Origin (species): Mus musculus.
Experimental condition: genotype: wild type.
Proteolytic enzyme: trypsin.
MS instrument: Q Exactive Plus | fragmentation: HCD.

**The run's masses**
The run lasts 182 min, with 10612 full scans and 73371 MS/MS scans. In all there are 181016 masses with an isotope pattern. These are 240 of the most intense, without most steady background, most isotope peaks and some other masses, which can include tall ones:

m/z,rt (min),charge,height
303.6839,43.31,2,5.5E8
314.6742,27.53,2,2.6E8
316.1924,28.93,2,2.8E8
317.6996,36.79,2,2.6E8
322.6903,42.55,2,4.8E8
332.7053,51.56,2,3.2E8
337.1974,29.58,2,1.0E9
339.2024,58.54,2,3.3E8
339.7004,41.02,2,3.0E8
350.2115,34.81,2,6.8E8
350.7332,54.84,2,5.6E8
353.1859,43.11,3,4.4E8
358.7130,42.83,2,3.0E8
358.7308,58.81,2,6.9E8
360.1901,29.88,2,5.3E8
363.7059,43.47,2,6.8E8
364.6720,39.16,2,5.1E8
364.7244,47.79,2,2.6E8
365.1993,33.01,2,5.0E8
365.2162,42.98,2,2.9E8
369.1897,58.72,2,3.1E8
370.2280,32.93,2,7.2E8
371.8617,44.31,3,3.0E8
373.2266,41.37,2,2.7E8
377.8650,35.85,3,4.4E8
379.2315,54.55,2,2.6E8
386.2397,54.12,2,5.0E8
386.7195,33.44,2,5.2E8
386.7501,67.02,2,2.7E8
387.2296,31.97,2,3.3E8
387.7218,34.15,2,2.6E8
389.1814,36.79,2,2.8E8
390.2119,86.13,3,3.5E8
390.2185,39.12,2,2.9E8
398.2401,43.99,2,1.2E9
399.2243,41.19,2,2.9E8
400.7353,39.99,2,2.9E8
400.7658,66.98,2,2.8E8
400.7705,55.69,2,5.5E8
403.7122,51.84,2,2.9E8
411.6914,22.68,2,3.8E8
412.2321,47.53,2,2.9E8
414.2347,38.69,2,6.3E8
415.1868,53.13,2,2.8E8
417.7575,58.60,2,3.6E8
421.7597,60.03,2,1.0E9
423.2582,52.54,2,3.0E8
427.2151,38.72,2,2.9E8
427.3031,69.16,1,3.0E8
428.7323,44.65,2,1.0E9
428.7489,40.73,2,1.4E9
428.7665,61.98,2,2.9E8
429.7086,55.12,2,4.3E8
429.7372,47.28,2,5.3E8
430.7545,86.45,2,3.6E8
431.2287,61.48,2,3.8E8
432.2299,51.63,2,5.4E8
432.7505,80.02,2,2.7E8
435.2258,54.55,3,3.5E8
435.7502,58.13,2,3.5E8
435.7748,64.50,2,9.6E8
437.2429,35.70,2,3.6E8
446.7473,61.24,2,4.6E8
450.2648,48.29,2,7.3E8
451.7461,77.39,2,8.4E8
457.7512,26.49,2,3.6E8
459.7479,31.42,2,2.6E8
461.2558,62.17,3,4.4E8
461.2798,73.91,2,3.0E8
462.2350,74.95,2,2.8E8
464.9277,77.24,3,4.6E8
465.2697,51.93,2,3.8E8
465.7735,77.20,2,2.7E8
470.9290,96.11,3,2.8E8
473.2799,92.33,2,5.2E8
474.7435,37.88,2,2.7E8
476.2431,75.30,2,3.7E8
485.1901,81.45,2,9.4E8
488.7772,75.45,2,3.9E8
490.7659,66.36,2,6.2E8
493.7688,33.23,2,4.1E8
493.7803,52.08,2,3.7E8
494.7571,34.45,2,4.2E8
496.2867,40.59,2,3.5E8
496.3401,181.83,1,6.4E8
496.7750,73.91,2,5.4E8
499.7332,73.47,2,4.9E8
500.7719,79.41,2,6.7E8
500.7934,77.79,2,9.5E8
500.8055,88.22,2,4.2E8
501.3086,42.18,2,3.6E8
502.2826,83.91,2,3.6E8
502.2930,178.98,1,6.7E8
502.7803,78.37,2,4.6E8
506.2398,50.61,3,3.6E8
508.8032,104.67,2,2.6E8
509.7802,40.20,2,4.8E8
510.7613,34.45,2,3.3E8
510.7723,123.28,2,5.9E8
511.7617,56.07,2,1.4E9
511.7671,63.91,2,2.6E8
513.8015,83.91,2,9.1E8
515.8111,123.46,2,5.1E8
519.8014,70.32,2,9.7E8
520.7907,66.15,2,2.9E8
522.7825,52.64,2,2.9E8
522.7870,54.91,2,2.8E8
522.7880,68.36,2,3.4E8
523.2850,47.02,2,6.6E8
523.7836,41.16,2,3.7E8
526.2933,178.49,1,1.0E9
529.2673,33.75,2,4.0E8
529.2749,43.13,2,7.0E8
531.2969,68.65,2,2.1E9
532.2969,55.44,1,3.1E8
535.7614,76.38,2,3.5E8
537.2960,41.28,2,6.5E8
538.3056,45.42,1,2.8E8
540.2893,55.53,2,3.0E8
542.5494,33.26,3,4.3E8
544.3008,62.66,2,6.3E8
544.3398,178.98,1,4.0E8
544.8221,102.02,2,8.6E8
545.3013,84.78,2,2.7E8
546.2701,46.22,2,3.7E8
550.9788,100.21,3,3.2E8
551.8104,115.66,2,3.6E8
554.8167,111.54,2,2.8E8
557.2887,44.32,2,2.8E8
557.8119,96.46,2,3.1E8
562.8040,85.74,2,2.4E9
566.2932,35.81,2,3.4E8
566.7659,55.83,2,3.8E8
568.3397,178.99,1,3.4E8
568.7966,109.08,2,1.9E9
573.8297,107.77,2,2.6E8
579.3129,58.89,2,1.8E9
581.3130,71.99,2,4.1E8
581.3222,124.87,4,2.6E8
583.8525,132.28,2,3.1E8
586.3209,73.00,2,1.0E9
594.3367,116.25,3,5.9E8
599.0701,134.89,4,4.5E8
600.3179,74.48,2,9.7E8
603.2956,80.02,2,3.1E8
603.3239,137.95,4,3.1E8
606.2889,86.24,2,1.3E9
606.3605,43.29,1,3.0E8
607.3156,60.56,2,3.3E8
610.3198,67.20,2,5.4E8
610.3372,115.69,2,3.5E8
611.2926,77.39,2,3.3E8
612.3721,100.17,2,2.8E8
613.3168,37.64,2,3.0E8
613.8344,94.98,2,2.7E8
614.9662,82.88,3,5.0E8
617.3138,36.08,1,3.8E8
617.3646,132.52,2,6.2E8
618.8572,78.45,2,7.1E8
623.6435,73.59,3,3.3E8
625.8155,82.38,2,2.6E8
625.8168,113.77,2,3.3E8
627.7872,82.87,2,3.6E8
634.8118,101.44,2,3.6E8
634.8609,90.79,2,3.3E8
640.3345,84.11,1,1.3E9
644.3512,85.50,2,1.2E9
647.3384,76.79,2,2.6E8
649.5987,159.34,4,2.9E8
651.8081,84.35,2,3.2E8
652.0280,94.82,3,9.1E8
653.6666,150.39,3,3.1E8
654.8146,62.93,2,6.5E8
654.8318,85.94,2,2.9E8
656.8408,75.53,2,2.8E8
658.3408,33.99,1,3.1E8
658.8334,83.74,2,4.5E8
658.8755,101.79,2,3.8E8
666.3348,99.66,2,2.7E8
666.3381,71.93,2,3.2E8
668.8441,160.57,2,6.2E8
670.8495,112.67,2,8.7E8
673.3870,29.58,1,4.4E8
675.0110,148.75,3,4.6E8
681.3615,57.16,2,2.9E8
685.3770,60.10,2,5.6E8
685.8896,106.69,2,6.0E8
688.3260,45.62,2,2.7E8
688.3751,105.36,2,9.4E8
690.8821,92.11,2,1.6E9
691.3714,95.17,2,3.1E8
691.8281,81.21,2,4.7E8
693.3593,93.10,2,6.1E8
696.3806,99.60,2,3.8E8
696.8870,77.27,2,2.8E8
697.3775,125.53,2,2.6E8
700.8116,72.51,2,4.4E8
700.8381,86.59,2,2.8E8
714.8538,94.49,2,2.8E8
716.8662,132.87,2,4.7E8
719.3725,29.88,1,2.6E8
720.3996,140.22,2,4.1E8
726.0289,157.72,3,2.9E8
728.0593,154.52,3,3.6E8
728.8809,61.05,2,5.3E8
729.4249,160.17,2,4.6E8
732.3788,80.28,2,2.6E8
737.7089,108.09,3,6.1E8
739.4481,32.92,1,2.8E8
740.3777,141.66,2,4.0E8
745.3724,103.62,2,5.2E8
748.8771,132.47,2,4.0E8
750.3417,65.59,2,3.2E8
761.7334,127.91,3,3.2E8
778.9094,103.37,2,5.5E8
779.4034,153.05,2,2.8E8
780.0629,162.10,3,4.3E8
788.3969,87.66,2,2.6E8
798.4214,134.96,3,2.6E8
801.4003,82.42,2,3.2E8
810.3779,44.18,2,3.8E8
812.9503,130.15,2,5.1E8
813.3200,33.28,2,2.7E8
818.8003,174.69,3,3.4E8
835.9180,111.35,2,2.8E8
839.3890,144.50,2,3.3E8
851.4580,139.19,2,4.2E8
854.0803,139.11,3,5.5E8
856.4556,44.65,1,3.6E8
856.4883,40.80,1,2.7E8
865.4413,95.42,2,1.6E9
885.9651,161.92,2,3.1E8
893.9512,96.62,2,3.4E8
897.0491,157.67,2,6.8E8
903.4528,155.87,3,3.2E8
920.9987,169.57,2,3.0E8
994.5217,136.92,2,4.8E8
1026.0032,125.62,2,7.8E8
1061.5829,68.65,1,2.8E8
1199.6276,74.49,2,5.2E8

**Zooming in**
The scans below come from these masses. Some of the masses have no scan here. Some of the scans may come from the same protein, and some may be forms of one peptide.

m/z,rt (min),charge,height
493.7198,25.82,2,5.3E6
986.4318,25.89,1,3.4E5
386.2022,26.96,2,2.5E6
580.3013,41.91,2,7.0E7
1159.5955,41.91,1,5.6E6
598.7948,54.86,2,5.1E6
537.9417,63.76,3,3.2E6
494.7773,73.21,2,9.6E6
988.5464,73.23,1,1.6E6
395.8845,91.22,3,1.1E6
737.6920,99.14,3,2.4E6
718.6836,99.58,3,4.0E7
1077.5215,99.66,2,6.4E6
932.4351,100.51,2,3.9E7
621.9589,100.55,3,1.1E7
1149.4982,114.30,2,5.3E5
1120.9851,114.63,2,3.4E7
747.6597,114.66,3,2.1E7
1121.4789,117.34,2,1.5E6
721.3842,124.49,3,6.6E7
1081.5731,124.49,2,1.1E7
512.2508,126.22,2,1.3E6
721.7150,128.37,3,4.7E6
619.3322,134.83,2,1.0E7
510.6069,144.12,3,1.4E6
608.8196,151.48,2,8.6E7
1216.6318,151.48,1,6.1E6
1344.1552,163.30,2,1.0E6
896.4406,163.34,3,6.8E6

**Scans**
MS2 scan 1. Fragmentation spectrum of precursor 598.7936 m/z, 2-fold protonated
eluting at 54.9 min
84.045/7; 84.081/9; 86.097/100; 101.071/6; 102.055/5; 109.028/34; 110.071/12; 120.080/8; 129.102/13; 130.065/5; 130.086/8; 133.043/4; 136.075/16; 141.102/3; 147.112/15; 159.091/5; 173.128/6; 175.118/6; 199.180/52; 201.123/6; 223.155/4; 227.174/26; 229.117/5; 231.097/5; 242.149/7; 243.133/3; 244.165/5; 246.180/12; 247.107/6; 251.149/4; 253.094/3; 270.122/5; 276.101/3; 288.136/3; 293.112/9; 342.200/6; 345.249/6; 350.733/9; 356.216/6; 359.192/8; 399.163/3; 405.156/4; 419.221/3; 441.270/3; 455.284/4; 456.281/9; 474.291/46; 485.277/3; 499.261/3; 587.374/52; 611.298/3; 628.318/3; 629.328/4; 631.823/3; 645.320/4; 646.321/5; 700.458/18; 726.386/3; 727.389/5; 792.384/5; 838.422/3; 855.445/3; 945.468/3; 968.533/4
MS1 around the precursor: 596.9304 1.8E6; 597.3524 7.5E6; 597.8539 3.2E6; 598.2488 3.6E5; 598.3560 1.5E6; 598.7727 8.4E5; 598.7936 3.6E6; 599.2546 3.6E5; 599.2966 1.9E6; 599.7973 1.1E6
Sequence: unidentified

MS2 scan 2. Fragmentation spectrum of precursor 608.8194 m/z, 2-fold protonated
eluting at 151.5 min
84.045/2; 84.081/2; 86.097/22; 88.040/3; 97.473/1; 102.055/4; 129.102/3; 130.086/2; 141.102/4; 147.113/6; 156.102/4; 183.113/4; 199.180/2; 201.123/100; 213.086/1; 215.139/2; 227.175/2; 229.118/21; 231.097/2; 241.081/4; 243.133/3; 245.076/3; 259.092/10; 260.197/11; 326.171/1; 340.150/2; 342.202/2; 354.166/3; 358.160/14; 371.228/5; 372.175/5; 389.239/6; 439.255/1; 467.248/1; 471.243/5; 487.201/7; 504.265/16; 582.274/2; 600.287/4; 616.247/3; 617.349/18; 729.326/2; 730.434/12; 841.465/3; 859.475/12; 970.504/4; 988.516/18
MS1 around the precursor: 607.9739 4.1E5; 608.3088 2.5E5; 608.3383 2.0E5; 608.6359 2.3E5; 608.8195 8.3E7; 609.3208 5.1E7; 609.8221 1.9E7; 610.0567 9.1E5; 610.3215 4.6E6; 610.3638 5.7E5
Sequence: DIEEIIDELK (almost certain, 99%)
From: NADH dehydrogenase [ubiquinone] flavoprotein 2, mitochondrial (Ndufv2, Q9D6J6)
Ions assigned: Imm-E-H2O (84.045); Imm-K-NH3 (84.081); Imm-L/I (86.097); a(1)+ (88.040); Imm-E (102.055); y(1)-H2O+ (129.102); y(1)-NH3+ (130.086); y(1)+ (147.113); int. II-CO (199.180); a(2)+ (201.123); int. IE-CO (215.139); int. II (227.175); b(2)+ (229.118); int. EE-CO (231.097); int. EE-H2O (241.081); int. IE (243.133); int. DE (245.076); int. EE (259.092); y(2)+ (260.197); b(3)-H2O+ (340.150); int. IID (342.202); int. IEE-H2O (354.166); b(3)+ (358.160); y(3)-H2O+ (371.228); int. IEE (372.175); y(3)+ (389.239); int. EIID (471.243); b(4)+ (487.201); y(4)+ (504.265); b(5)-H2O+ (582.274); b(5)+ (600.287); y(5)+ (617.349); y(6)+ (730.434); y(7)-H2O+ (841.465); y(7)+ (859.475); y(8)-H2O+ (970.504); y(8)+ (988.516)

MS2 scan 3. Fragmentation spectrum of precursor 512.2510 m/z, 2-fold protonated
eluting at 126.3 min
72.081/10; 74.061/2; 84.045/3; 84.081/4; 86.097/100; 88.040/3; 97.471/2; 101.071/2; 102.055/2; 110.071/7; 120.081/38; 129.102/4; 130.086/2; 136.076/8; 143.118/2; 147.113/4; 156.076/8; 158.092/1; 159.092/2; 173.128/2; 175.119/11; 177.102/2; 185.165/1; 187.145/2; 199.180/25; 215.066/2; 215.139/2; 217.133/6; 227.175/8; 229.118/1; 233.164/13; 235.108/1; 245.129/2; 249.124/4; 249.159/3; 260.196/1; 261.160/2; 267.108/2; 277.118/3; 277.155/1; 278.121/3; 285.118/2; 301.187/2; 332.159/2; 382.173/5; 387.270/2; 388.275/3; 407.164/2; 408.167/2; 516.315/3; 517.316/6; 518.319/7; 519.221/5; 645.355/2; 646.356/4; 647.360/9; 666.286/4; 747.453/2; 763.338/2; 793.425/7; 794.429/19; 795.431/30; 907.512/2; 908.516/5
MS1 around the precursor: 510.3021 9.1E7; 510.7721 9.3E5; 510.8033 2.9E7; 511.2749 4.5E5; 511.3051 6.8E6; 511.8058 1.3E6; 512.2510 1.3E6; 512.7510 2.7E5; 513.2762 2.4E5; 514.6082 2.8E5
Sequence: FLPFSFEH (more likely than not, 65%)
From: V-type proton ATPase 116 kDa subunit a 1 (Atp6v0a1, Q9Z1G4), if the peptide is right
Ions assigned: Imm-E-H2O (84.045); Imm-L/I (86.097); Imm-E (102.055); Imm-H (110.071); Imm-F (120.081); y(1)+ (156.076); int. PF-CO (217.133); a(2)+ (233.164); int. FS (235.108); int. PF (245.129); int. FE-CO (249.124); b(2)+ (261.160); y(2)-H2O+ (267.108); int. FE (277.118); y(2)+ (285.118); int. PFS (332.159); y(6)++ (382.173); y(4)+ (519.221); y(5)+ (666.286); y(6)+ (763.338)

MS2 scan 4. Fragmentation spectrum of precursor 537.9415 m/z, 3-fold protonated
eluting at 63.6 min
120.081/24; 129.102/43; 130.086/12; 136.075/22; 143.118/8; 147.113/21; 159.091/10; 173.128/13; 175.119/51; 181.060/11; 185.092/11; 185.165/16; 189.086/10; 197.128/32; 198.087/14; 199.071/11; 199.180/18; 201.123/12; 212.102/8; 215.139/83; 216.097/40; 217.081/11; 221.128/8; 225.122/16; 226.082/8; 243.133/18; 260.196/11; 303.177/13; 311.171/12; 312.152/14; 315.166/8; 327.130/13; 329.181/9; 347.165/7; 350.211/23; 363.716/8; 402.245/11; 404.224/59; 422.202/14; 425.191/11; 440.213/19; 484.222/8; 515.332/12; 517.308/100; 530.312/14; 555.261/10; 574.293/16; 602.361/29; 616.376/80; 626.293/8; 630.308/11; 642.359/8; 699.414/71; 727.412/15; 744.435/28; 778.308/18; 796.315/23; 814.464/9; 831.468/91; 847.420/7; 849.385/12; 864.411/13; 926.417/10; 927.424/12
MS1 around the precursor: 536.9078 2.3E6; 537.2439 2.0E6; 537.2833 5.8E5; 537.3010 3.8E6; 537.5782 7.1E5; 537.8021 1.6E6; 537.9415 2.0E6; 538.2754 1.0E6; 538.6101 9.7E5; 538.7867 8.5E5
Sequence: [+57.0215]-GTEHSGSTVPSILNR (about even, 40%)
From: V-type proton ATPase 116 kDa subunit a 1 (Atp6v0a1, Q9Z1G4), if the peptide is right
Ions assigned: y(1)+ (175.119); b(2)-H2O+ (198.087); b(2)+ (216.097); b(3)-H2O+ (327.130); y(6)++ (350.211); y(3)+ (402.245); y(4)+ (515.332); y(5)+ (602.361); y(6)+ (699.414); b(8)-H2O+ (796.315)

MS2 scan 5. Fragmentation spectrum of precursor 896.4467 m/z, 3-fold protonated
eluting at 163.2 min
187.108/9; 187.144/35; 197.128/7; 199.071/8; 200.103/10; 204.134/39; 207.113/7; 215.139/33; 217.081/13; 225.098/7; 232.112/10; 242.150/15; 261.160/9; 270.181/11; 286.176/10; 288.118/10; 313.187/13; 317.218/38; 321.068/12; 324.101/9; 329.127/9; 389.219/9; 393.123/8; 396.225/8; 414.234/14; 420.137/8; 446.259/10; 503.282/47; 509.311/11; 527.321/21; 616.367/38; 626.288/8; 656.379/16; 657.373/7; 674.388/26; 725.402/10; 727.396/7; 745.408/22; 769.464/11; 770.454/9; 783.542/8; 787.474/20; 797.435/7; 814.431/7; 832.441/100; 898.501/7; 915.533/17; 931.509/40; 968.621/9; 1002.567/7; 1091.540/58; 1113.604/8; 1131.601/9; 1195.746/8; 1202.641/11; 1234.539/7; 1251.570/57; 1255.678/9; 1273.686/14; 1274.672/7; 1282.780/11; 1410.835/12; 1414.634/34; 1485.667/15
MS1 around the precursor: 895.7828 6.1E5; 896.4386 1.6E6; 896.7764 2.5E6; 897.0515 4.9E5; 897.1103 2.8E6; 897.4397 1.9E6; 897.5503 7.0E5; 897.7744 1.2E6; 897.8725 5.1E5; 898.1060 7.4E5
Sequence: TLAQLFLQSEAAYC[+57.0215]C[+57.0215]VSELGELGK (highly likely, 90%)
From: V-type proton ATPase 116 kDa subunit a 1 (Atp6v0a1, Q9Z1G4)
Ions assigned: y(2)-NH3+ (187.108); a(2)+ (187.144); b(2)-H2O+ (197.128); int. SE-H2O (199.071); int. AQ (200.103); y(2)+ (204.134); b(2)+ (215.139); int. SE (217.081); int. QL (242.150); int. LF (261.160); b(3)+ (286.176); int. SEA (288.118); int. LAQ (313.187); y(3)+ (317.218); int. C[+57.0215]C[+57.0215] (321.068); int. YC[+57.0215] (324.101); int. QLF (389.219); b(4)-H2O+ (396.225); b(4)+ (414.234); int. C[+57.0215]C[+57.0215]V (420.137); y(4)+ (446.259); y(5)+ (503.282); b(5)-H2O+ (509.311); b(5)+ (527.321); y(6)+ (616.367); y(11)++ (626.288); b(6)-H2O+ (656.379); b(6)+ (674.388); y(7)-H2O+ (727.396); y(7)+ (745.408); b(7)-H2O+ (769.464); b(7)+ (787.474); y(8)-H2O+ (814.431); y(8)+ (832.441); b(8)-NH3+ (898.501); b(8)+ (915.533); y(9)+ (931.509); b(9)+ (1002.567); y(10)+ (1091.540); b(10)+ (1131.601); b(11)+ (1202.641); y(11)-NH3+ (1234.539); y(11)+ (1251.570); b(12)-H2O+ (1255.678); b(12)+ (1273.686); y(12)+ (1414.634); y(13)+ (1485.667)

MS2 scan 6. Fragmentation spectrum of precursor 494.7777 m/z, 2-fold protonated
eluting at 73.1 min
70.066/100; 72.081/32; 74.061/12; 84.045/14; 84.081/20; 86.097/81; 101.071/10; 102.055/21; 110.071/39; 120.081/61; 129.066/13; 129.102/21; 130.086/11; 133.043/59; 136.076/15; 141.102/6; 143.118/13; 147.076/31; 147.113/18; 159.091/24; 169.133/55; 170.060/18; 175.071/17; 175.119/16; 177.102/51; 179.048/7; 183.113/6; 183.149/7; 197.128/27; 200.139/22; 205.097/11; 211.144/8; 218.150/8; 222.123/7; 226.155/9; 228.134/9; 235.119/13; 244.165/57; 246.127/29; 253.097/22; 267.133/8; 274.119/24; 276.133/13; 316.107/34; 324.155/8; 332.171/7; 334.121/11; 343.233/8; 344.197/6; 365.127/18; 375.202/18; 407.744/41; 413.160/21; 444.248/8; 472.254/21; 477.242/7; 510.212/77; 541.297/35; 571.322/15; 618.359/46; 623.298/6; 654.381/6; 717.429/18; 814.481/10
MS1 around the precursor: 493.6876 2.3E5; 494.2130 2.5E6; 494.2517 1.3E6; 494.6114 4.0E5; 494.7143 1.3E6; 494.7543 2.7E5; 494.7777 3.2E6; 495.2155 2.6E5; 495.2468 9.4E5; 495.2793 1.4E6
Sequence: SSPVFQVPK (almost certain, 99%)
From: Predicted gene, 56451 (Gm56451, A0A338P6I9)
Ions assigned: Imm-P (70.066); Imm-V (72.081); Imm-Q-NH3 (84.045); Imm-K-NH3 (84.081); Imm-Q (101.071); Imm-F (120.081); y(1)-H2O+ (129.102); y(1)-NH3+ (130.086); a(2)+ (147.076); y(1)+ (147.113); b(2)+ (175.071); y(2)-H2O+ (226.155); y(2)+ (244.165); y(3)+ (343.233); int. PVF (344.197); int. VFQ (375.202); y(7)++ (407.744); int. PVFQ (472.254); int. PVFQV (571.322); y(5)+ (618.359); y(6)+ (717.429); y(7)+ (814.481)

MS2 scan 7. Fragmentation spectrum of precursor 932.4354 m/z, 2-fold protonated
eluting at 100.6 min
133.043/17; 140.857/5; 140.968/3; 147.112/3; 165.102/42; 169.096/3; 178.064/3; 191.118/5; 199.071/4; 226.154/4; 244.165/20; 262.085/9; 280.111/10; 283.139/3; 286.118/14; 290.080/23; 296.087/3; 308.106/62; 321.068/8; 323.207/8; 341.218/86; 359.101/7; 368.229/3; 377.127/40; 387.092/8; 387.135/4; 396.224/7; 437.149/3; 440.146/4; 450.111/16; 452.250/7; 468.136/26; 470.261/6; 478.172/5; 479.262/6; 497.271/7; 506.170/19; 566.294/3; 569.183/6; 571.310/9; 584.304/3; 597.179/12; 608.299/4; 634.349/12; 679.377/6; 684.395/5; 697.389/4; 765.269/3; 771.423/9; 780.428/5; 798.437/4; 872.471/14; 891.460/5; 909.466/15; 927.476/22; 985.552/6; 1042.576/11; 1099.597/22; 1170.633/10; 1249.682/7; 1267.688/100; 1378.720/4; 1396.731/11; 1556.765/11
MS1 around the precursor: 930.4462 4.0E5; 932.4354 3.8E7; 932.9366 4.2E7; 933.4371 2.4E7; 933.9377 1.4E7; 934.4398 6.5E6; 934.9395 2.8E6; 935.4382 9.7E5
Sequence: FC[+57.0215]C[+57.0215]EPAGGLTSLTEPPK (almost certain, 99%)
From: NADH dehydrogenase [ubiquinone] flavoprotein 2, mitochondrial (Ndufv2, Q9D6J6)
Ions assigned: Imm-C(cam) (133.043); y(1)+ (147.112); int. PA (169.096); y(2)-H2O+ (226.154); y(2)+ (244.165); int. C[+57.0215]E-CO (262.085); a(2)+ (280.111); int. PAGG (283.139); int. C[+57.0215]E (290.080); b(2)+ (308.106); int. C[+57.0215]C[+57.0215] (321.068); y(3)-H2O+ (323.207); y(3)+ (341.218); int. C[+57.0215]EP (387.135); int. PAGGL (396.224); a(3)+ (440.146); int. C[+57.0215]C[+57.0215]E (450.111); y(4)-H2O+ (452.250); b(3)+ (468.136); y(4)+ (470.261); int. PAGGLT (497.271); a(4)+ (569.183); y(5)+ (571.310); b(4)+ (597.179); y(13)++ (634.349); y(6)+ (684.395); b(6)+ (765.269); y(7)+ (771.423); y(8)+ (872.471); y(9)+ (985.552); y(10)+ (1042.576); y(11)+ (1099.597); y(12)+ (1170.633); y(13)-H2O+ (1249.682); y(13)+ (1267.688); y(14)-H2O+ (1378.720); y(14)+ (1396.731); y(15)+ (1556.765)

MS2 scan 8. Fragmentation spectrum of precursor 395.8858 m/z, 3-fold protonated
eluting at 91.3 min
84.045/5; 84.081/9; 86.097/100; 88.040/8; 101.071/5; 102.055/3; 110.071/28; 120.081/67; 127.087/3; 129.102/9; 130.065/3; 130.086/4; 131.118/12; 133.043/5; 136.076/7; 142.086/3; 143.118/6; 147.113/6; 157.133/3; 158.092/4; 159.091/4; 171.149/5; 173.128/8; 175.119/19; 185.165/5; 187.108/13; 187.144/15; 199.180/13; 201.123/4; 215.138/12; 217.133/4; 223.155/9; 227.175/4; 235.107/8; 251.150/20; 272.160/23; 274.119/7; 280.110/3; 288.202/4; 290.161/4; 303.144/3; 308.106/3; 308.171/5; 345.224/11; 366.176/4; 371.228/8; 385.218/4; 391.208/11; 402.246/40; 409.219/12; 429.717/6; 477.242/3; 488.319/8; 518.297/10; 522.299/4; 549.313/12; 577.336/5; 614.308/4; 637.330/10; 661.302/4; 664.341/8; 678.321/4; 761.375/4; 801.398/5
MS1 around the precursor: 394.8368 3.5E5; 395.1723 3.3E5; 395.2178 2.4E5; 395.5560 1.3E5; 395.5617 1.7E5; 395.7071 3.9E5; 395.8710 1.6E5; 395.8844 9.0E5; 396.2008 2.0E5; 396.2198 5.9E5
Sequence: HLGTLN[+0.9840]FGGIR (almost certain, 99%)
From: V-type proton ATPase 116 kDa subunit a 1 (Atp6v0a1, Q9Z1G4)
Ions assigned: Imm-L/I (86.097); Imm-H (110.071); Imm-F (120.081); y(1)-NH3+ (158.092); y(1)+ (175.119); int. TL-CO (187.144); int. TL (215.138); a(2)+ (223.155); b(2)+ (251.150); int. LGT (272.160); y(2)+ (288.202); b(3)-H2O+ (290.161); b(3)+ (308.171); y(3)+ (345.224); y(4)-NH3+ (385.218); b(4)-H2O+ (391.208); y(4)+ (402.246); b(4)+ (409.219); b(5)+ (522.299); y(5)+ (549.313); b(6)+ (637.330); y(6)+ (664.341)

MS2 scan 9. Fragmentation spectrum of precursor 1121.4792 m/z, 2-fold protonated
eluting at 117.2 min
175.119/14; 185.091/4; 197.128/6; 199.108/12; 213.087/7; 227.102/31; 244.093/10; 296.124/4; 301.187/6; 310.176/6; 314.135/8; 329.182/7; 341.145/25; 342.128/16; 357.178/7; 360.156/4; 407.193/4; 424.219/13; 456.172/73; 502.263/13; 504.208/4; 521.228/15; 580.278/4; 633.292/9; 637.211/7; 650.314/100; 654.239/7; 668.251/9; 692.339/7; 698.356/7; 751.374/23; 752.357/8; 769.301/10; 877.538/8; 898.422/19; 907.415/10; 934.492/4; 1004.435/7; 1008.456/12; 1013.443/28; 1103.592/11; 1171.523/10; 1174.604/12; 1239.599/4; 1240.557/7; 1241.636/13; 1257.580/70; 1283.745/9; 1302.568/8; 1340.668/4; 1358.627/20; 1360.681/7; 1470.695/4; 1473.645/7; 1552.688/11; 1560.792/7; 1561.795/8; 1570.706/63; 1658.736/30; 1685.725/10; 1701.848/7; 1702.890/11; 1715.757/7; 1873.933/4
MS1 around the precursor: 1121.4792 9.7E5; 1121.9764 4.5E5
Sequence: DTPENN[+0.9840]PDTPFDFTPENYK (more likely than not, 80%) / DTPEN[+0.9840]NPDTPFDFTPENYK (less likely, 15%)
These differ only in where the modification sits.
From: NADH dehydrogenase [ubiquinone] flavoprotein 2, mitochondrial (Ndufv2, Q9D6J6)
Ions assigned (top candidate): int. N[+0.9840]P-CO (185.091); int. TP (199.108); int. N[+0.9840]P (213.087); int. PE (227.102); int. EN (244.093); b(3)-H2O+ (296.124); y(2)+ (310.176); b(3)+ (314.135); int. PEN (341.145); int. PFD (360.156); y(3)-NH3+ (407.193); y(3)+ (424.219); int. PENN[+0.9840] (456.172); int. PENY (504.208); y(5)-NH3+ (633.292); y(5)+ (650.314); b(6)-H2O+ (654.239); int. PENN[+0.9840]PD (668.251); b(7)+ (769.301); y(7)+ (898.422); y(17)-H2O++ (1004.435); y(10)-NH3+ (1240.557); y(10)+ (1257.580); y(11)+ (1358.627); y(12)+ (1473.645); y(13)-H2O+ (1552.688); y(13)+ (1570.706); y(14)+ (1685.725)

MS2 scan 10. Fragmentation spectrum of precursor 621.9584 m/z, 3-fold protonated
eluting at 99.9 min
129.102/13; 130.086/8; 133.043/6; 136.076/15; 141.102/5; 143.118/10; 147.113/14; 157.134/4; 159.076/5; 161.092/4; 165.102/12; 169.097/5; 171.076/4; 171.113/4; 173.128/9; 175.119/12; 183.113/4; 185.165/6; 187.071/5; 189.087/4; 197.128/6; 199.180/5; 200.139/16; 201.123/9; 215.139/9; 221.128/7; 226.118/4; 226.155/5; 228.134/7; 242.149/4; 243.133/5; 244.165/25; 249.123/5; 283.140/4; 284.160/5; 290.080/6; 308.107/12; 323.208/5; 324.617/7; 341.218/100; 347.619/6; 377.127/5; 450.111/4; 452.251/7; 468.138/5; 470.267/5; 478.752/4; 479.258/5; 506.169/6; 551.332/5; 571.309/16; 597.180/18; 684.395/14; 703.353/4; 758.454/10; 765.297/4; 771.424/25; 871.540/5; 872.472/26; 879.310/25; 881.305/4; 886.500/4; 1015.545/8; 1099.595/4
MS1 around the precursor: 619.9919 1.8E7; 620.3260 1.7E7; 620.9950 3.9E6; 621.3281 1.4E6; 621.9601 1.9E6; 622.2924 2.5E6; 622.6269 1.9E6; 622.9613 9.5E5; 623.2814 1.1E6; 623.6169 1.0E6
Same neutral mass as scan 7, at another charge. Recurring here: scan 7's y(1)+, y(2)+, y(3)+, y(5)+, y(6)+, y(7)+, y(8)+ and y(11)+.
Sequence: FC[+57.0215]C[+57.0215]EPAGGLTSLTEPPK (almost certain, 99%)
From: NADH dehydrogenase [ubiquinone] flavoprotein 2, mitochondrial (Ndufv2, Q9D6J6)
Ions assigned: y(1)-H2O+ (129.102); y(1)-NH3+ (130.086); Imm-C(cam) (133.043); int. PA-CO (141.102); y(1)+ (147.113); int. TS-CO (161.092); int. PA (169.097); int. TS-H2O (171.076); y(3)++ (171.113); int. SL-CO (173.128); int. SL-H2O (183.113); int. TS (189.087); int. LT-H2O (197.128); int. SL (201.123); int. LT (215.139); int. PAG (226.118); y(2)-H2O+ (226.155); int. GGL (228.134); y(2)+ (244.165); int. PAGG (283.140); int. C[+57.0215]E (290.080); b(2)+ (308.107); y(3)-H2O+ (323.208); y(3)+ (341.218); int. C[+57.0215]C[+57.0215]E (450.111); y(4)-H2O+ (452.251); b(3)+ (468.138); y(5)+ (571.309); b(4)+ (597.180); y(6)+ (684.395); y(7)+ (771.424); y(8)+ (872.472); b(8)+ (879.310); y(11)+ (1099.595)

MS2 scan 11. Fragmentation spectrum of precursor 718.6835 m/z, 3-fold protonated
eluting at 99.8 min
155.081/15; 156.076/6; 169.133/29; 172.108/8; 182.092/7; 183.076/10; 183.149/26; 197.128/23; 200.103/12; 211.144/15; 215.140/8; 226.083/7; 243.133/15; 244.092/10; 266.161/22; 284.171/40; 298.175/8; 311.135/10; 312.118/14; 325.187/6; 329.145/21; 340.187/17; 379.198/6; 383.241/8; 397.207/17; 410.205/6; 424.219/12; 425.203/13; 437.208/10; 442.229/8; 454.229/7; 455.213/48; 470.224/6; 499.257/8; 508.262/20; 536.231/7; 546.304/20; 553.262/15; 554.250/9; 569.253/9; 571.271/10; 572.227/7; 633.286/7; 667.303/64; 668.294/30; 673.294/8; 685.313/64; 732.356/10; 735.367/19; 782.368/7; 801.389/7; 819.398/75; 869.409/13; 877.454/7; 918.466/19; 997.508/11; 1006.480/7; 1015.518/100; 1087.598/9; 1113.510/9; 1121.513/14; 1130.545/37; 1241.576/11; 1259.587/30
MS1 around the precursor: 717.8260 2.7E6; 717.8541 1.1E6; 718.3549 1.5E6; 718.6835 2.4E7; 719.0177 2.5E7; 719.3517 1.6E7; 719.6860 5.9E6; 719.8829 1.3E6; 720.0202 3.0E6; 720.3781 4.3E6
Sequence: QAEIENPLEDPVTGDYVHK (almost certain, 99%)
From: V-type proton ATPase 116 kDa subunit a 1 (Atp6v0a1, Q9Z1G4)
Ions assigned: int. PV-CO (169.133); a(2)+ (172.108); b(2)-H2O+ (182.092); b(2)-NH3+ (183.076); int. PL-CO (183.149); int. PV (197.128); b(2)+ (200.103); int. PL (211.144); int. EI-CO (215.140); int. EN-H2O (226.083); int. EI (243.133); int. EN (244.092); y(2)-H2O+ (266.161); y(2)+ (284.171); int. PVT (298.175); b(3)-H2O+ (311.135); b(3)-NH3+ (312.118); int. NPL (325.187); b(3)+ (329.145); int. PLE (340.187); y(3)+ (383.241); y(7)++ (410.205); b(4)-H2O+ (424.219); b(4)-NH3+ (425.203); b(4)+ (442.229); int. IENP (454.229); int. PLED (455.213); int. PVTGD (470.224); y(9)-H2O++ (499.257); y(9)++ (508.262); y(4)+ (546.304); b(5)-H2O+ (553.262); b(5)-NH3+ (554.250); b(5)+ (571.271); int. PVTGDY (633.286); b(6)-H2O+ (667.303); b(6)-NH3+ (668.294); b(6)+ (685.313); y(13)++ (735.367); b(7)+ (782.368); y(7)-H2O+ (801.389); y(7)+ (819.398); y(8)+ (918.466); y(9)-H2O+ (997.508); b(9)-H2O+ (1006.480); y(9)+ (1015.518); y(10)-NH3+ (1113.510); b(10)-H2O+ (1121.513); y(10)+ (1130.545); y(11)-H2O+ (1241.576); y(11)+ (1259.587)

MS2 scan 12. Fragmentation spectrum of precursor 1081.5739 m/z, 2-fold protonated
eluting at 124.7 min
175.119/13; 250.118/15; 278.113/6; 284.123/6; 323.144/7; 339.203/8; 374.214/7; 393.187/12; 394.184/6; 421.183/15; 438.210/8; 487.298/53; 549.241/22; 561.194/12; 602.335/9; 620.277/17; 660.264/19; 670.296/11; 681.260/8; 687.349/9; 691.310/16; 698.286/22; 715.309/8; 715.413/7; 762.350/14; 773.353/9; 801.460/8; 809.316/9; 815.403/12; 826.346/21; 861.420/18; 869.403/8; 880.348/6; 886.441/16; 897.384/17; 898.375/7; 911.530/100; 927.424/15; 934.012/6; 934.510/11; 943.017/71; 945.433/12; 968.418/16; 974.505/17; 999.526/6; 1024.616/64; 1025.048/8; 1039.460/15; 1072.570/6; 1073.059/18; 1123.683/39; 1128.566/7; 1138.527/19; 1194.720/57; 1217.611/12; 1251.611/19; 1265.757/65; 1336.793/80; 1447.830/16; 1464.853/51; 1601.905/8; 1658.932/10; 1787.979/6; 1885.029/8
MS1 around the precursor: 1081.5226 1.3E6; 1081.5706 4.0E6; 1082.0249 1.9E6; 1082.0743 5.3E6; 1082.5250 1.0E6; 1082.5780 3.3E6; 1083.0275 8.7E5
Sequence: NYPEGHQAAAVLPVLDLAQR (almost certain, 99%)
From: NADH dehydrogenase [ubiquinone] flavoprotein 2, mitochondrial (Ndufv2, Q9D6J6)
Ions assigned: y(1)+ (175.119); a(2)+ (250.118); b(2)+ (278.113); int. PEG (284.123); int. GHQ (323.144); y(3)+ (374.214); int. GHQA (394.184); int. PEGH (421.183); y(4)+ (487.298); int. PEGHQ (549.241); int. PEGHQA (620.277); a(6)+ (670.296); b(6)-NH3+ (681.260); b(6)+ (698.286); y(6)+ (715.413); y(15)++ (801.460); b(7)-NH3+ (809.316); b(7)+ (826.346); b(8)+ (897.384); y(8)+ (911.530); y(18)-H2O++ (934.012); y(18)-NH3++ (934.510); y(18)++ (943.017); b(9)+ (968.418); y(9)+ (1024.616); b(10)+ (1039.460); precursor-H2O++ (1072.570); precursor-NH3++ (1073.059); y(10)+ (1123.683); b(11)+ (1138.527); y(11)+ (1194.720); b(12)+ (1251.611); y(12)+ (1265.757); y(13)+ (1336.793); y(14)-NH3+ (1447.830); y(14)+ (1464.853); y(15)+ (1601.905); y(16)+ (1658.932); y(17)+ (1787.979); y(18)+ (1885.029)

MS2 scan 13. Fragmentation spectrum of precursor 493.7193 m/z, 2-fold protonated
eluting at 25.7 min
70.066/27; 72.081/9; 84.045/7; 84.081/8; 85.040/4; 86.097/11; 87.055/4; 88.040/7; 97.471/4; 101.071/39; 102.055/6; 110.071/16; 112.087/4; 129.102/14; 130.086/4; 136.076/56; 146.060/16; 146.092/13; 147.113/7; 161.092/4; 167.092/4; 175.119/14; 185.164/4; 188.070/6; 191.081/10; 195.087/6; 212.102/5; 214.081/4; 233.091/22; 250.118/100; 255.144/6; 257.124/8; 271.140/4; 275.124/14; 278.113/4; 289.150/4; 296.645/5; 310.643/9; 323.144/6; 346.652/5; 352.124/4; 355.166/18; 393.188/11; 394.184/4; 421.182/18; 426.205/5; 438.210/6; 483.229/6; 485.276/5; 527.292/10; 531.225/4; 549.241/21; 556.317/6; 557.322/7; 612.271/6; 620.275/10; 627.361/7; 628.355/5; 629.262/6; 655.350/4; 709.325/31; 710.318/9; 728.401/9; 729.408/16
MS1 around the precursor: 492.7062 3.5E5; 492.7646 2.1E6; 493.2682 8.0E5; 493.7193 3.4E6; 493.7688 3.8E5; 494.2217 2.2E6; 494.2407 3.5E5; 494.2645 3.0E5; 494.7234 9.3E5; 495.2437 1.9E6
Compared with scan 12, this peptide measures about 1175.71 Da lighter. Recurring here: that scan's b(2)+. Shifted by that mass: that scan's y(14)+ to 289.150 (y(3)+ here), y(15)+ to 426.205 (y(4)+ here), y(16)+ to 483.229 (y(5)+ here), y(17)+ to 612.271 (y(6)+ here), y(18)+ to 709.325 (y(7)+ here).
Sequence: NYPEGHQAA (highly likely, 90%)
From: NADH dehydrogenase [ubiquinone] flavoprotein 2, mitochondrial (Ndufv2, Q9D6J6)
Ions assigned: Imm-P (70.066); Imm-E-H2O (84.045); a(1)+ (87.055); Imm-Q (101.071); Imm-E (102.055); Imm-H (110.071); Imm-Y (136.076); y(2)+ (161.092); a(2)+ (250.118); y(3)-H2O+ (271.140); b(2)+ (278.113); y(3)+ (289.150); int. GHQ (323.144); y(7)-NH3++ (346.652); y(7)++ (355.166); int. GHQA (394.184); int. PEGH (421.182); y(4)+ (426.205); y(5)+ (483.229); int. PEGHQ (549.241); y(6)+ (612.271); int. PEGHQA (620.275); y(7)+ (709.325)

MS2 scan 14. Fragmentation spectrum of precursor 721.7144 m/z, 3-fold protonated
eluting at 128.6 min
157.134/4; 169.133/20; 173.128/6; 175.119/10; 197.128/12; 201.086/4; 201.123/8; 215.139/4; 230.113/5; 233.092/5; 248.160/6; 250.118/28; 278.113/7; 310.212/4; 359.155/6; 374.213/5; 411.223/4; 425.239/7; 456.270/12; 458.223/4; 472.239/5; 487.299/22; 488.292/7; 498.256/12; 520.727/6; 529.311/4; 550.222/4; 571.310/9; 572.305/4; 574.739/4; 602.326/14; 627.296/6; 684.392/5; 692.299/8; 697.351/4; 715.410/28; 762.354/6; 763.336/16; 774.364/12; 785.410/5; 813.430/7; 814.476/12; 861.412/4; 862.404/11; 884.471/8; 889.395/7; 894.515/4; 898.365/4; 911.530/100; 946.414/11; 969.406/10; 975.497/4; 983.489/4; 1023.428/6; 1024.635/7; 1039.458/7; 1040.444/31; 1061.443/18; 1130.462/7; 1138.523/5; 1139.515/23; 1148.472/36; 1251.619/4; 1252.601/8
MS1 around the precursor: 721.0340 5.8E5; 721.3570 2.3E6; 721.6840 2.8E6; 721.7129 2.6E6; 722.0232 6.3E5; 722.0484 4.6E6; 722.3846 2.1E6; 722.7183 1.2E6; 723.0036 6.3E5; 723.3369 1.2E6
Compared with scan 12, this peptide measures about 0.99 Da heavier. Shared peaks include that scan's b(2)+, y(1)+, y(3)+, y(4)+, y(6)+ and y(8)+. Moved by the same mass: scan 12's b(8)+ to 898.365, b(9)+ to 969.406, b(10)+ to 1040.444, b(11)+ to 1139.515, b(12)+ to 1252.601.
Sequence: NYPEGHQ[+0.9840]AAAVLPVLDLAQR (more likely than not, 80%) / N[+0.9840]YPEGHQAAAVLPVLDLAQR (less likely, 15%)
These differ only in where the modification sits.
From: NADH dehydrogenase [ubiquinone] flavoprotein 2, mitochondrial (Ndufv2, Q9D6J6)
Ions assigned (top candidate): int. PV-CO (169.133); y(1)+ (175.119); int. PV (197.128); int. Q[+0.9840]A (201.086); a(2)+ (250.118); b(2)+ (278.113); int. VLP (310.212); y(3)+ (374.213); int. PVLD (425.239); y(8)++ (456.270); y(4)+ (487.299); b(10)++ (520.727); int. PEGHQ[+0.9840] (550.222); y(5)+ (602.326); y(6)+ (715.410); y(7)+ (814.476); b(8)+ (898.365); y(8)+ (911.530); b(9)+ (969.406); b(10)+ (1040.444); b(11)+ (1139.515); b(12)+ (1252.601)

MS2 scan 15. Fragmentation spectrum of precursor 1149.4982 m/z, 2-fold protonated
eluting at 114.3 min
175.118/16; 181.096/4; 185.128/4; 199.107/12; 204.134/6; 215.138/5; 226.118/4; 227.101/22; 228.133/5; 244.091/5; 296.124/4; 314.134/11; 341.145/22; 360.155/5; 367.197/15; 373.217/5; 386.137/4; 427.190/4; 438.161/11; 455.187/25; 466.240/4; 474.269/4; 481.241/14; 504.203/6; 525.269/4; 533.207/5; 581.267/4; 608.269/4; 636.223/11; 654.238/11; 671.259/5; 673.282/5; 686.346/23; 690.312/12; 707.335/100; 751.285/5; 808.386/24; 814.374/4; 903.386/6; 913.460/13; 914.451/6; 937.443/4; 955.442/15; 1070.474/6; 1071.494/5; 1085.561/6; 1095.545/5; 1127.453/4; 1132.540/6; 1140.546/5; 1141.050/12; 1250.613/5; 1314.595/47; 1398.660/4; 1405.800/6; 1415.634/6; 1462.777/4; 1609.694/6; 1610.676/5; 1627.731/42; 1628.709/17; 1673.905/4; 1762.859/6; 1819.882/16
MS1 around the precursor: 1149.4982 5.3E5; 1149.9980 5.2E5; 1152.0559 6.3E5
Sequence: no reliable match

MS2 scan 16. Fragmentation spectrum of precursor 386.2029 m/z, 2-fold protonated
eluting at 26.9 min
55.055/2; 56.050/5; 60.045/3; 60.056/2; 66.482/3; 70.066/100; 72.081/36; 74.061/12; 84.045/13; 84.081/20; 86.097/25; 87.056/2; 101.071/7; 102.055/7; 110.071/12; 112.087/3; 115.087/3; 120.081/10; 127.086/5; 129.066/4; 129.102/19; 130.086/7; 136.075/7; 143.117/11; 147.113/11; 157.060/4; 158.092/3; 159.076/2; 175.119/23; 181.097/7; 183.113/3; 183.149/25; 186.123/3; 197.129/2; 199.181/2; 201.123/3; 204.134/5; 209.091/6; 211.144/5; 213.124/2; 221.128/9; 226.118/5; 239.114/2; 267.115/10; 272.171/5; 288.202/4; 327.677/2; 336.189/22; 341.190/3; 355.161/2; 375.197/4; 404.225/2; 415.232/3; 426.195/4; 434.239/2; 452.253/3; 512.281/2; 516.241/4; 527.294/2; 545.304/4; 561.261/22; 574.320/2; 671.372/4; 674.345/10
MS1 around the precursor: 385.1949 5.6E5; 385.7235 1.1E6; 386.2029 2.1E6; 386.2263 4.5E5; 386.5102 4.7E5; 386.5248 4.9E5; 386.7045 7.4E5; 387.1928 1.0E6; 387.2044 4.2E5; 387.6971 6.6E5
Sequence: PLGEAER (highly likely, 90%)
From: Neurolysin, mitochondrial (Nln, Q91YP2)
Ions assigned: Imm-P (70.066); Imm-E-H2O (84.045); Imm-L/I (86.097); Imm-E (102.055); Imm-R-NH3 (112.087); y(1)-NH3+ (158.092); y(1)+ (175.119); a(2)+ (183.149); b(2)+ (211.144); y(3)+ (375.197); y(5)+ (561.261); y(6)+ (674.345)

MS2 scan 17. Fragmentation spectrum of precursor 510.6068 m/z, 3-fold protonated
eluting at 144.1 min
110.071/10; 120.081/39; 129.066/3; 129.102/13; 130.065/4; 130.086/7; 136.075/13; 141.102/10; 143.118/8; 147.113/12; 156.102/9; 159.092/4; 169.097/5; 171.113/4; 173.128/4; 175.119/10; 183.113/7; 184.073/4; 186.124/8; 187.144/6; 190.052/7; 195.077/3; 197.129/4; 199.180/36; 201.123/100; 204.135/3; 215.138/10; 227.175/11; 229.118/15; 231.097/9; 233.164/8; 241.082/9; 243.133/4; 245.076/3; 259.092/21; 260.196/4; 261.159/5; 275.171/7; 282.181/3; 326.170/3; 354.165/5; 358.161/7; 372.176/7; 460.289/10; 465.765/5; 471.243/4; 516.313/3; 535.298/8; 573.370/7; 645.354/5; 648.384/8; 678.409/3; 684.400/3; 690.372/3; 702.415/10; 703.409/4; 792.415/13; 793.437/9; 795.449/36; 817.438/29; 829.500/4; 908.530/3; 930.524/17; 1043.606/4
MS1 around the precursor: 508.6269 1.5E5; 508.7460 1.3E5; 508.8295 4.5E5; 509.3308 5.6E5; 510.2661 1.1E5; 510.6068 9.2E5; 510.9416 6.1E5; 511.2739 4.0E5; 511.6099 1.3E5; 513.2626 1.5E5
Compared with scan 2, the neutral mass is about 313.17 Da heavier. Shared peaks include scan 2's b(2)+, b(3)+ and y(1)+. Moved by the same mass: scan 2's y(2)+ to 573.370 (y(5)+ here), y(3)+ to 702.415 (y(6)+ here), y(4)+ to 817.438 (y(7)+ here), y(5)+ to 930.524 (y(8)+ here), y(6)+ to 1043.606 (y(9)+ here).
Sequence: DIEEIIDELK[+57.0215]AGK (highly likely, 90%)
From: NADH dehydrogenase [ubiquinone] flavoprotein 2, mitochondrial (Ndufv2, Q9D6J6)
Ions assigned: y(1)-H2O+ (129.102); y(1)-NH3+ (130.086); y(1)+ (147.113); y(2)-H2O+ (186.124); a(2)+ (201.123); y(2)+ (204.135); b(2)+ (229.118); y(3)+ (275.171); int. IEE-H2O (354.165); b(3)+ (358.161); int. IEE (372.176); y(4)+ (460.289); y(8)++ (465.765); int. EIID (471.243); y(5)+ (573.370); y(6)-H2O+ (684.400); y(6)+ (702.415); y(7)+ (817.438); y(8)+ (930.524); y(9)+ (1043.606)

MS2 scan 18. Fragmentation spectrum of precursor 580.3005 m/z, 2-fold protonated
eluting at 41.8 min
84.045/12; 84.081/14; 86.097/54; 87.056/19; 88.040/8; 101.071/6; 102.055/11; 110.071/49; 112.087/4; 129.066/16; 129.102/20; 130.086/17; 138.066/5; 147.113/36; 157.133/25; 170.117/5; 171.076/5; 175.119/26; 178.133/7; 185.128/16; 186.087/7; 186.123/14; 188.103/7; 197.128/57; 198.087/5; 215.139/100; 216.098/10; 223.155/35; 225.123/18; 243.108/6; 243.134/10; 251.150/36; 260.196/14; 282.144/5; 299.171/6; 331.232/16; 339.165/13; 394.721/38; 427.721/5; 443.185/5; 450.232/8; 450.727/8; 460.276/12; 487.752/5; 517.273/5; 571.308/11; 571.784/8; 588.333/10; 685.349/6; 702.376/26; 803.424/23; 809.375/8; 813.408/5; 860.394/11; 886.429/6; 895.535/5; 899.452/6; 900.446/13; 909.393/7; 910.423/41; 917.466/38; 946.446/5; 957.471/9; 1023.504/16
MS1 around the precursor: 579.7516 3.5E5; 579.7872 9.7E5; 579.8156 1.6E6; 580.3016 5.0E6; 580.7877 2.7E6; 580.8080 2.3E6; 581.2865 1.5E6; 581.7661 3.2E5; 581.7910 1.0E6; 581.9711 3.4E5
Sequence: EINTNQEALK (almost certain, 99%)
From: V-type proton ATPase 116 kDa subunit a 1 (Atp6v0a1, Q9Z1G4)
Ions assigned: Imm-E-H2O (84.045); Imm-K-NH3 (84.081); Imm-L/I (86.097); Imm-N (87.056); Imm-Q (101.071); a(1)+ (102.055); y(1)-H2O+ (129.102); y(1)-NH3+ (130.086); y(1)+ (147.113); int. AL-CO (157.133); int. AL (185.128); int. NT-CO (188.103); int. NT-H2O (198.087); a(2)+ (215.139); int. NT (216.098); b(2)-H2O+ (225.123); int. NQ (243.108); b(2)+ (243.134); y(2)+ (260.196); y(3)+ (331.232); b(3)-H2O+ (339.165); int. NQEA (443.185); y(8)-H2O++ (450.232); y(8)-NH3++ (450.727); y(4)+ (460.276); y(5)-NH3+ (571.308); precursor-NH3++ (571.784); y(5)+ (588.333); y(6)-NH3+ (685.349); y(6)+ (702.376); y(7)+ (803.424); y(8)-H2O+ (899.452); y(8)-NH3+ (900.446); y(8)+ (917.466)

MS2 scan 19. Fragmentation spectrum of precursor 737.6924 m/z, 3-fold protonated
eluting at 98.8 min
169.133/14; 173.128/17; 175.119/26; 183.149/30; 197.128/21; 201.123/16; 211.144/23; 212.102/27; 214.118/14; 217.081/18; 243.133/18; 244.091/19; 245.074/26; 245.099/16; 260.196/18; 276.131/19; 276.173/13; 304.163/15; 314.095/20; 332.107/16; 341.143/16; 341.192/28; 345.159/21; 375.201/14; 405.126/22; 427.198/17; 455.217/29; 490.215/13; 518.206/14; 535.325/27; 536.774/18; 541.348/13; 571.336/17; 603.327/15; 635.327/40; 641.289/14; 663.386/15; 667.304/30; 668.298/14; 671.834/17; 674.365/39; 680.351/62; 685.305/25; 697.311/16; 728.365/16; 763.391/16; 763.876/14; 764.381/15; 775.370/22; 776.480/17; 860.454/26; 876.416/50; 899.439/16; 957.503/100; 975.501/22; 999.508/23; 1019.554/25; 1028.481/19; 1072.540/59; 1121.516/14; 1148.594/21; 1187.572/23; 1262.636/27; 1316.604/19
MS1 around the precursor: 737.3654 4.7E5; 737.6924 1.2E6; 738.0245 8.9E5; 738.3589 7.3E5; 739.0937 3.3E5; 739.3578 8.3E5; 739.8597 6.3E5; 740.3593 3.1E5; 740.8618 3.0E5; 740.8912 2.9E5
Against scan 11, the neutral mass is about 57.03 Da heavier. Recurring here: that scan's b(6)+. Shifted by that mass: scan 11's y(2)+ to 341.192, y(4)+ to 603.327, y(7)+ to 876.416, y(8)+ to 975.501, y(9)+ to 1072.540.
Sequence: QAEIENPLEDPVTGDYVH[+57.0215]K (more likely than not, 70%)
From: V-type proton ATPase 116 kDa subunit a 1 (Atp6v0a1, Q9Z1G4), if the peptide is right
Ions assigned: int. ENP (341.143); y(2)+ (341.192); y(9)++ (536.774); y(4)+ (603.327); b(6)-H2O+ (667.304); b(6)-NH3+ (668.298); b(6)+ (685.305); y(13)++ (763.876); y(13)++ M+1 (764.381); y(6)+ (775.370); y(7)+ (876.416); y(8)+ (975.501); y(9)+ (1072.540); b(10)-H2O+ (1121.516); y(10)+ (1187.572); y(11)+ (1316.604)

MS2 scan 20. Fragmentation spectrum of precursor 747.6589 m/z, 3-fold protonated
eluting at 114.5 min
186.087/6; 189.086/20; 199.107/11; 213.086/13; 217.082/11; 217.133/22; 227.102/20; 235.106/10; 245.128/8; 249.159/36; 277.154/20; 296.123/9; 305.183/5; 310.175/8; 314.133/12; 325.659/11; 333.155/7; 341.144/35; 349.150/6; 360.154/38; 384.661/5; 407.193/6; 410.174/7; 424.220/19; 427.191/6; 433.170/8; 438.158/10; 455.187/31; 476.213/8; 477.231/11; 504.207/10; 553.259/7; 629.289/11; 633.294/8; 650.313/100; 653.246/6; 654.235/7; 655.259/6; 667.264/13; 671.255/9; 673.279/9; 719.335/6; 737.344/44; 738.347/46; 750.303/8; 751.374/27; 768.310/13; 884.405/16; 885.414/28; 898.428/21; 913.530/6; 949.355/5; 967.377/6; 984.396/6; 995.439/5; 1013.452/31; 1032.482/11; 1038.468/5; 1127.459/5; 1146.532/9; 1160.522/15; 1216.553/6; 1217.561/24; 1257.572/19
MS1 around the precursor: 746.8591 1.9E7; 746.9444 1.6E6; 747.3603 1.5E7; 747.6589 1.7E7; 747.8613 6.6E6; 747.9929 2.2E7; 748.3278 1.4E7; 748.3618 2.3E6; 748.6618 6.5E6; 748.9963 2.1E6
Sequence: DTPENNPDTPFDFTPENYK (almost certain, 99%)
From: NADH dehydrogenase [ubiquinone] flavoprotein 2, mitochondrial (Ndufv2, Q9D6J6)
Ions assigned: a(2)+ (189.086); int. TP (199.107); int. PD (213.086); b(2)+ (217.082); int. PF-CO (217.133); int. PE (227.102); int. PF (245.128); b(3)-H2O+ (296.123); y(2)+ (310.175); b(3)+ (314.133); y(5)++ (325.659); int. PEN (341.144); int. PFD (360.154); y(3)-NH3+ (407.193); y(3)+ (424.220); int. PENN (455.187); int. PENY (504.207); y(4)+ (553.259); y(10)++ (629.289); y(5)-NH3+ (633.294); y(5)+ (650.313); b(6)-H2O+ (653.246); b(6)-NH3+ (654.235); int. PENNPD (667.264); b(6)+ (671.255); int. PDTPFD (673.279); b(7)-H2O+ (750.303); b(7)+ (768.310); y(7)+ (898.428); b(9)+ (984.396); y(8)-H2O+ (995.439); y(8)+ (1013.452); y(9)+ (1160.522); y(10)+ (1257.572)
Likely co-fragmented peptide: IYANFFPYGDASK, charge 2, m/z 746.86; its peaks: b(2)+ (277.154); y(3)+ (305.183); y(5)+ (477.231); y(7)+ (737.344); y(11)+ (1216.553)

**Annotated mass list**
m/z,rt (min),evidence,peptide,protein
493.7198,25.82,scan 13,NYPEGHQAA,Ndufv2
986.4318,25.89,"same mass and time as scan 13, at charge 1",NYPEGHQAA,Ndufv2
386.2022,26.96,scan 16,PLGEAER,Nln
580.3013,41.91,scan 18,EINTNQEALK,Atp6v0a1
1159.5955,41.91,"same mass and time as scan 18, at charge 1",EINTNQEALK,Atp6v0a1
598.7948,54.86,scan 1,unknown,-
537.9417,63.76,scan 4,[+57.0215]-GTEHSGSTVPSILNR (only a guess),"Atp6v0a1, if the peptide is right"
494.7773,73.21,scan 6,SSPVFQVPK,"Predicted gene, 56451 (A0A338P6I9)"
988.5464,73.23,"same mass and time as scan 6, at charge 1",SSPVFQVPK,"Predicted gene, 56451 (A0A338P6I9)"
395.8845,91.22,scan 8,HLGTLN[+0.9840]FGGIR,Atp6v0a1
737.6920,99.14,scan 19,QAEIENPLEDPVTGDYVH[+57.0215]K (uncertain),"Atp6v0a1, if the peptide is right"
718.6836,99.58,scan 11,QAEIENPLEDPVTGDYVHK,Atp6v0a1
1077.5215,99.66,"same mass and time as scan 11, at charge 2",QAEIENPLEDPVTGDYVHK,Atp6v0a1
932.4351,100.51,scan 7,FC[+57.0215]C[+57.0215]EPAGGLTSLTEPPK,Ndufv2
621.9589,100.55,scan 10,FC[+57.0215]C[+57.0215]EPAGGLTSLTEPPK,Ndufv2
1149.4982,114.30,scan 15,unknown,-
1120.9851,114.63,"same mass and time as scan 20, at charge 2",DTPENNPDTPFDFTPENYK,Ndufv2
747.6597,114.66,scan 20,DTPENNPDTPFDFTPENYK,Ndufv2
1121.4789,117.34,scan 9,DTPENN[+0.9840]PDTPFDFTPENYK (site uncertain),Ndufv2
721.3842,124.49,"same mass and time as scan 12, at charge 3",NYPEGHQAAAVLPVLDLAQR,Ndufv2
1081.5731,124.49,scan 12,NYPEGHQAAAVLPVLDLAQR,Ndufv2
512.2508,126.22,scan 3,FLPFSFEH (uncertain),"Atp6v0a1, if the peptide is right"
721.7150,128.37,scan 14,NYPEGHQ[+0.9840]AAAVLPVLDLAQR (site uncertain),Ndufv2
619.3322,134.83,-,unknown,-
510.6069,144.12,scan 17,DIEEIIDELK[+57.0215]AGK,Ndufv2
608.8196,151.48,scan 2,DIEEIIDELK,Ndufv2
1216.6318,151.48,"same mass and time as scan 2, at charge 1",DIEEIIDELK,Ndufv2
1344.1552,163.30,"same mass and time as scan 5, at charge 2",TLAQLFLQSEAAYC[+57.0215]C[+57.0215]VSELGELGK,Atp6v0a1
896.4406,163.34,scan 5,TLAQLFLQSEAAYC[+57.0215]C[+57.0215]VSELGELGK,Atp6v0a1

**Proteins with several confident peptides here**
- Scans 2, 7, 9, 10, 12, 13, 14, 17 and 20: 6 peptides of NADH dehydrogenase [ubiquinone] flavoprotein 2, mitochondrial (Ndufv2, Q9D6J6). These scans cover residues 42-60, 68-87, 199-211 and 222-238 of its 248 residues.
- Scans 5, 8, 11 and 18: 4 peptides of V-type proton ATPase 116 kDa subunit a 1 (Atp6v0a1, Q9Z1G4). These scans cover residues 11-34, 110-119, 206-224 and 675-685 of its 839 residues. Scans 3, 4 and 19 may belong here too.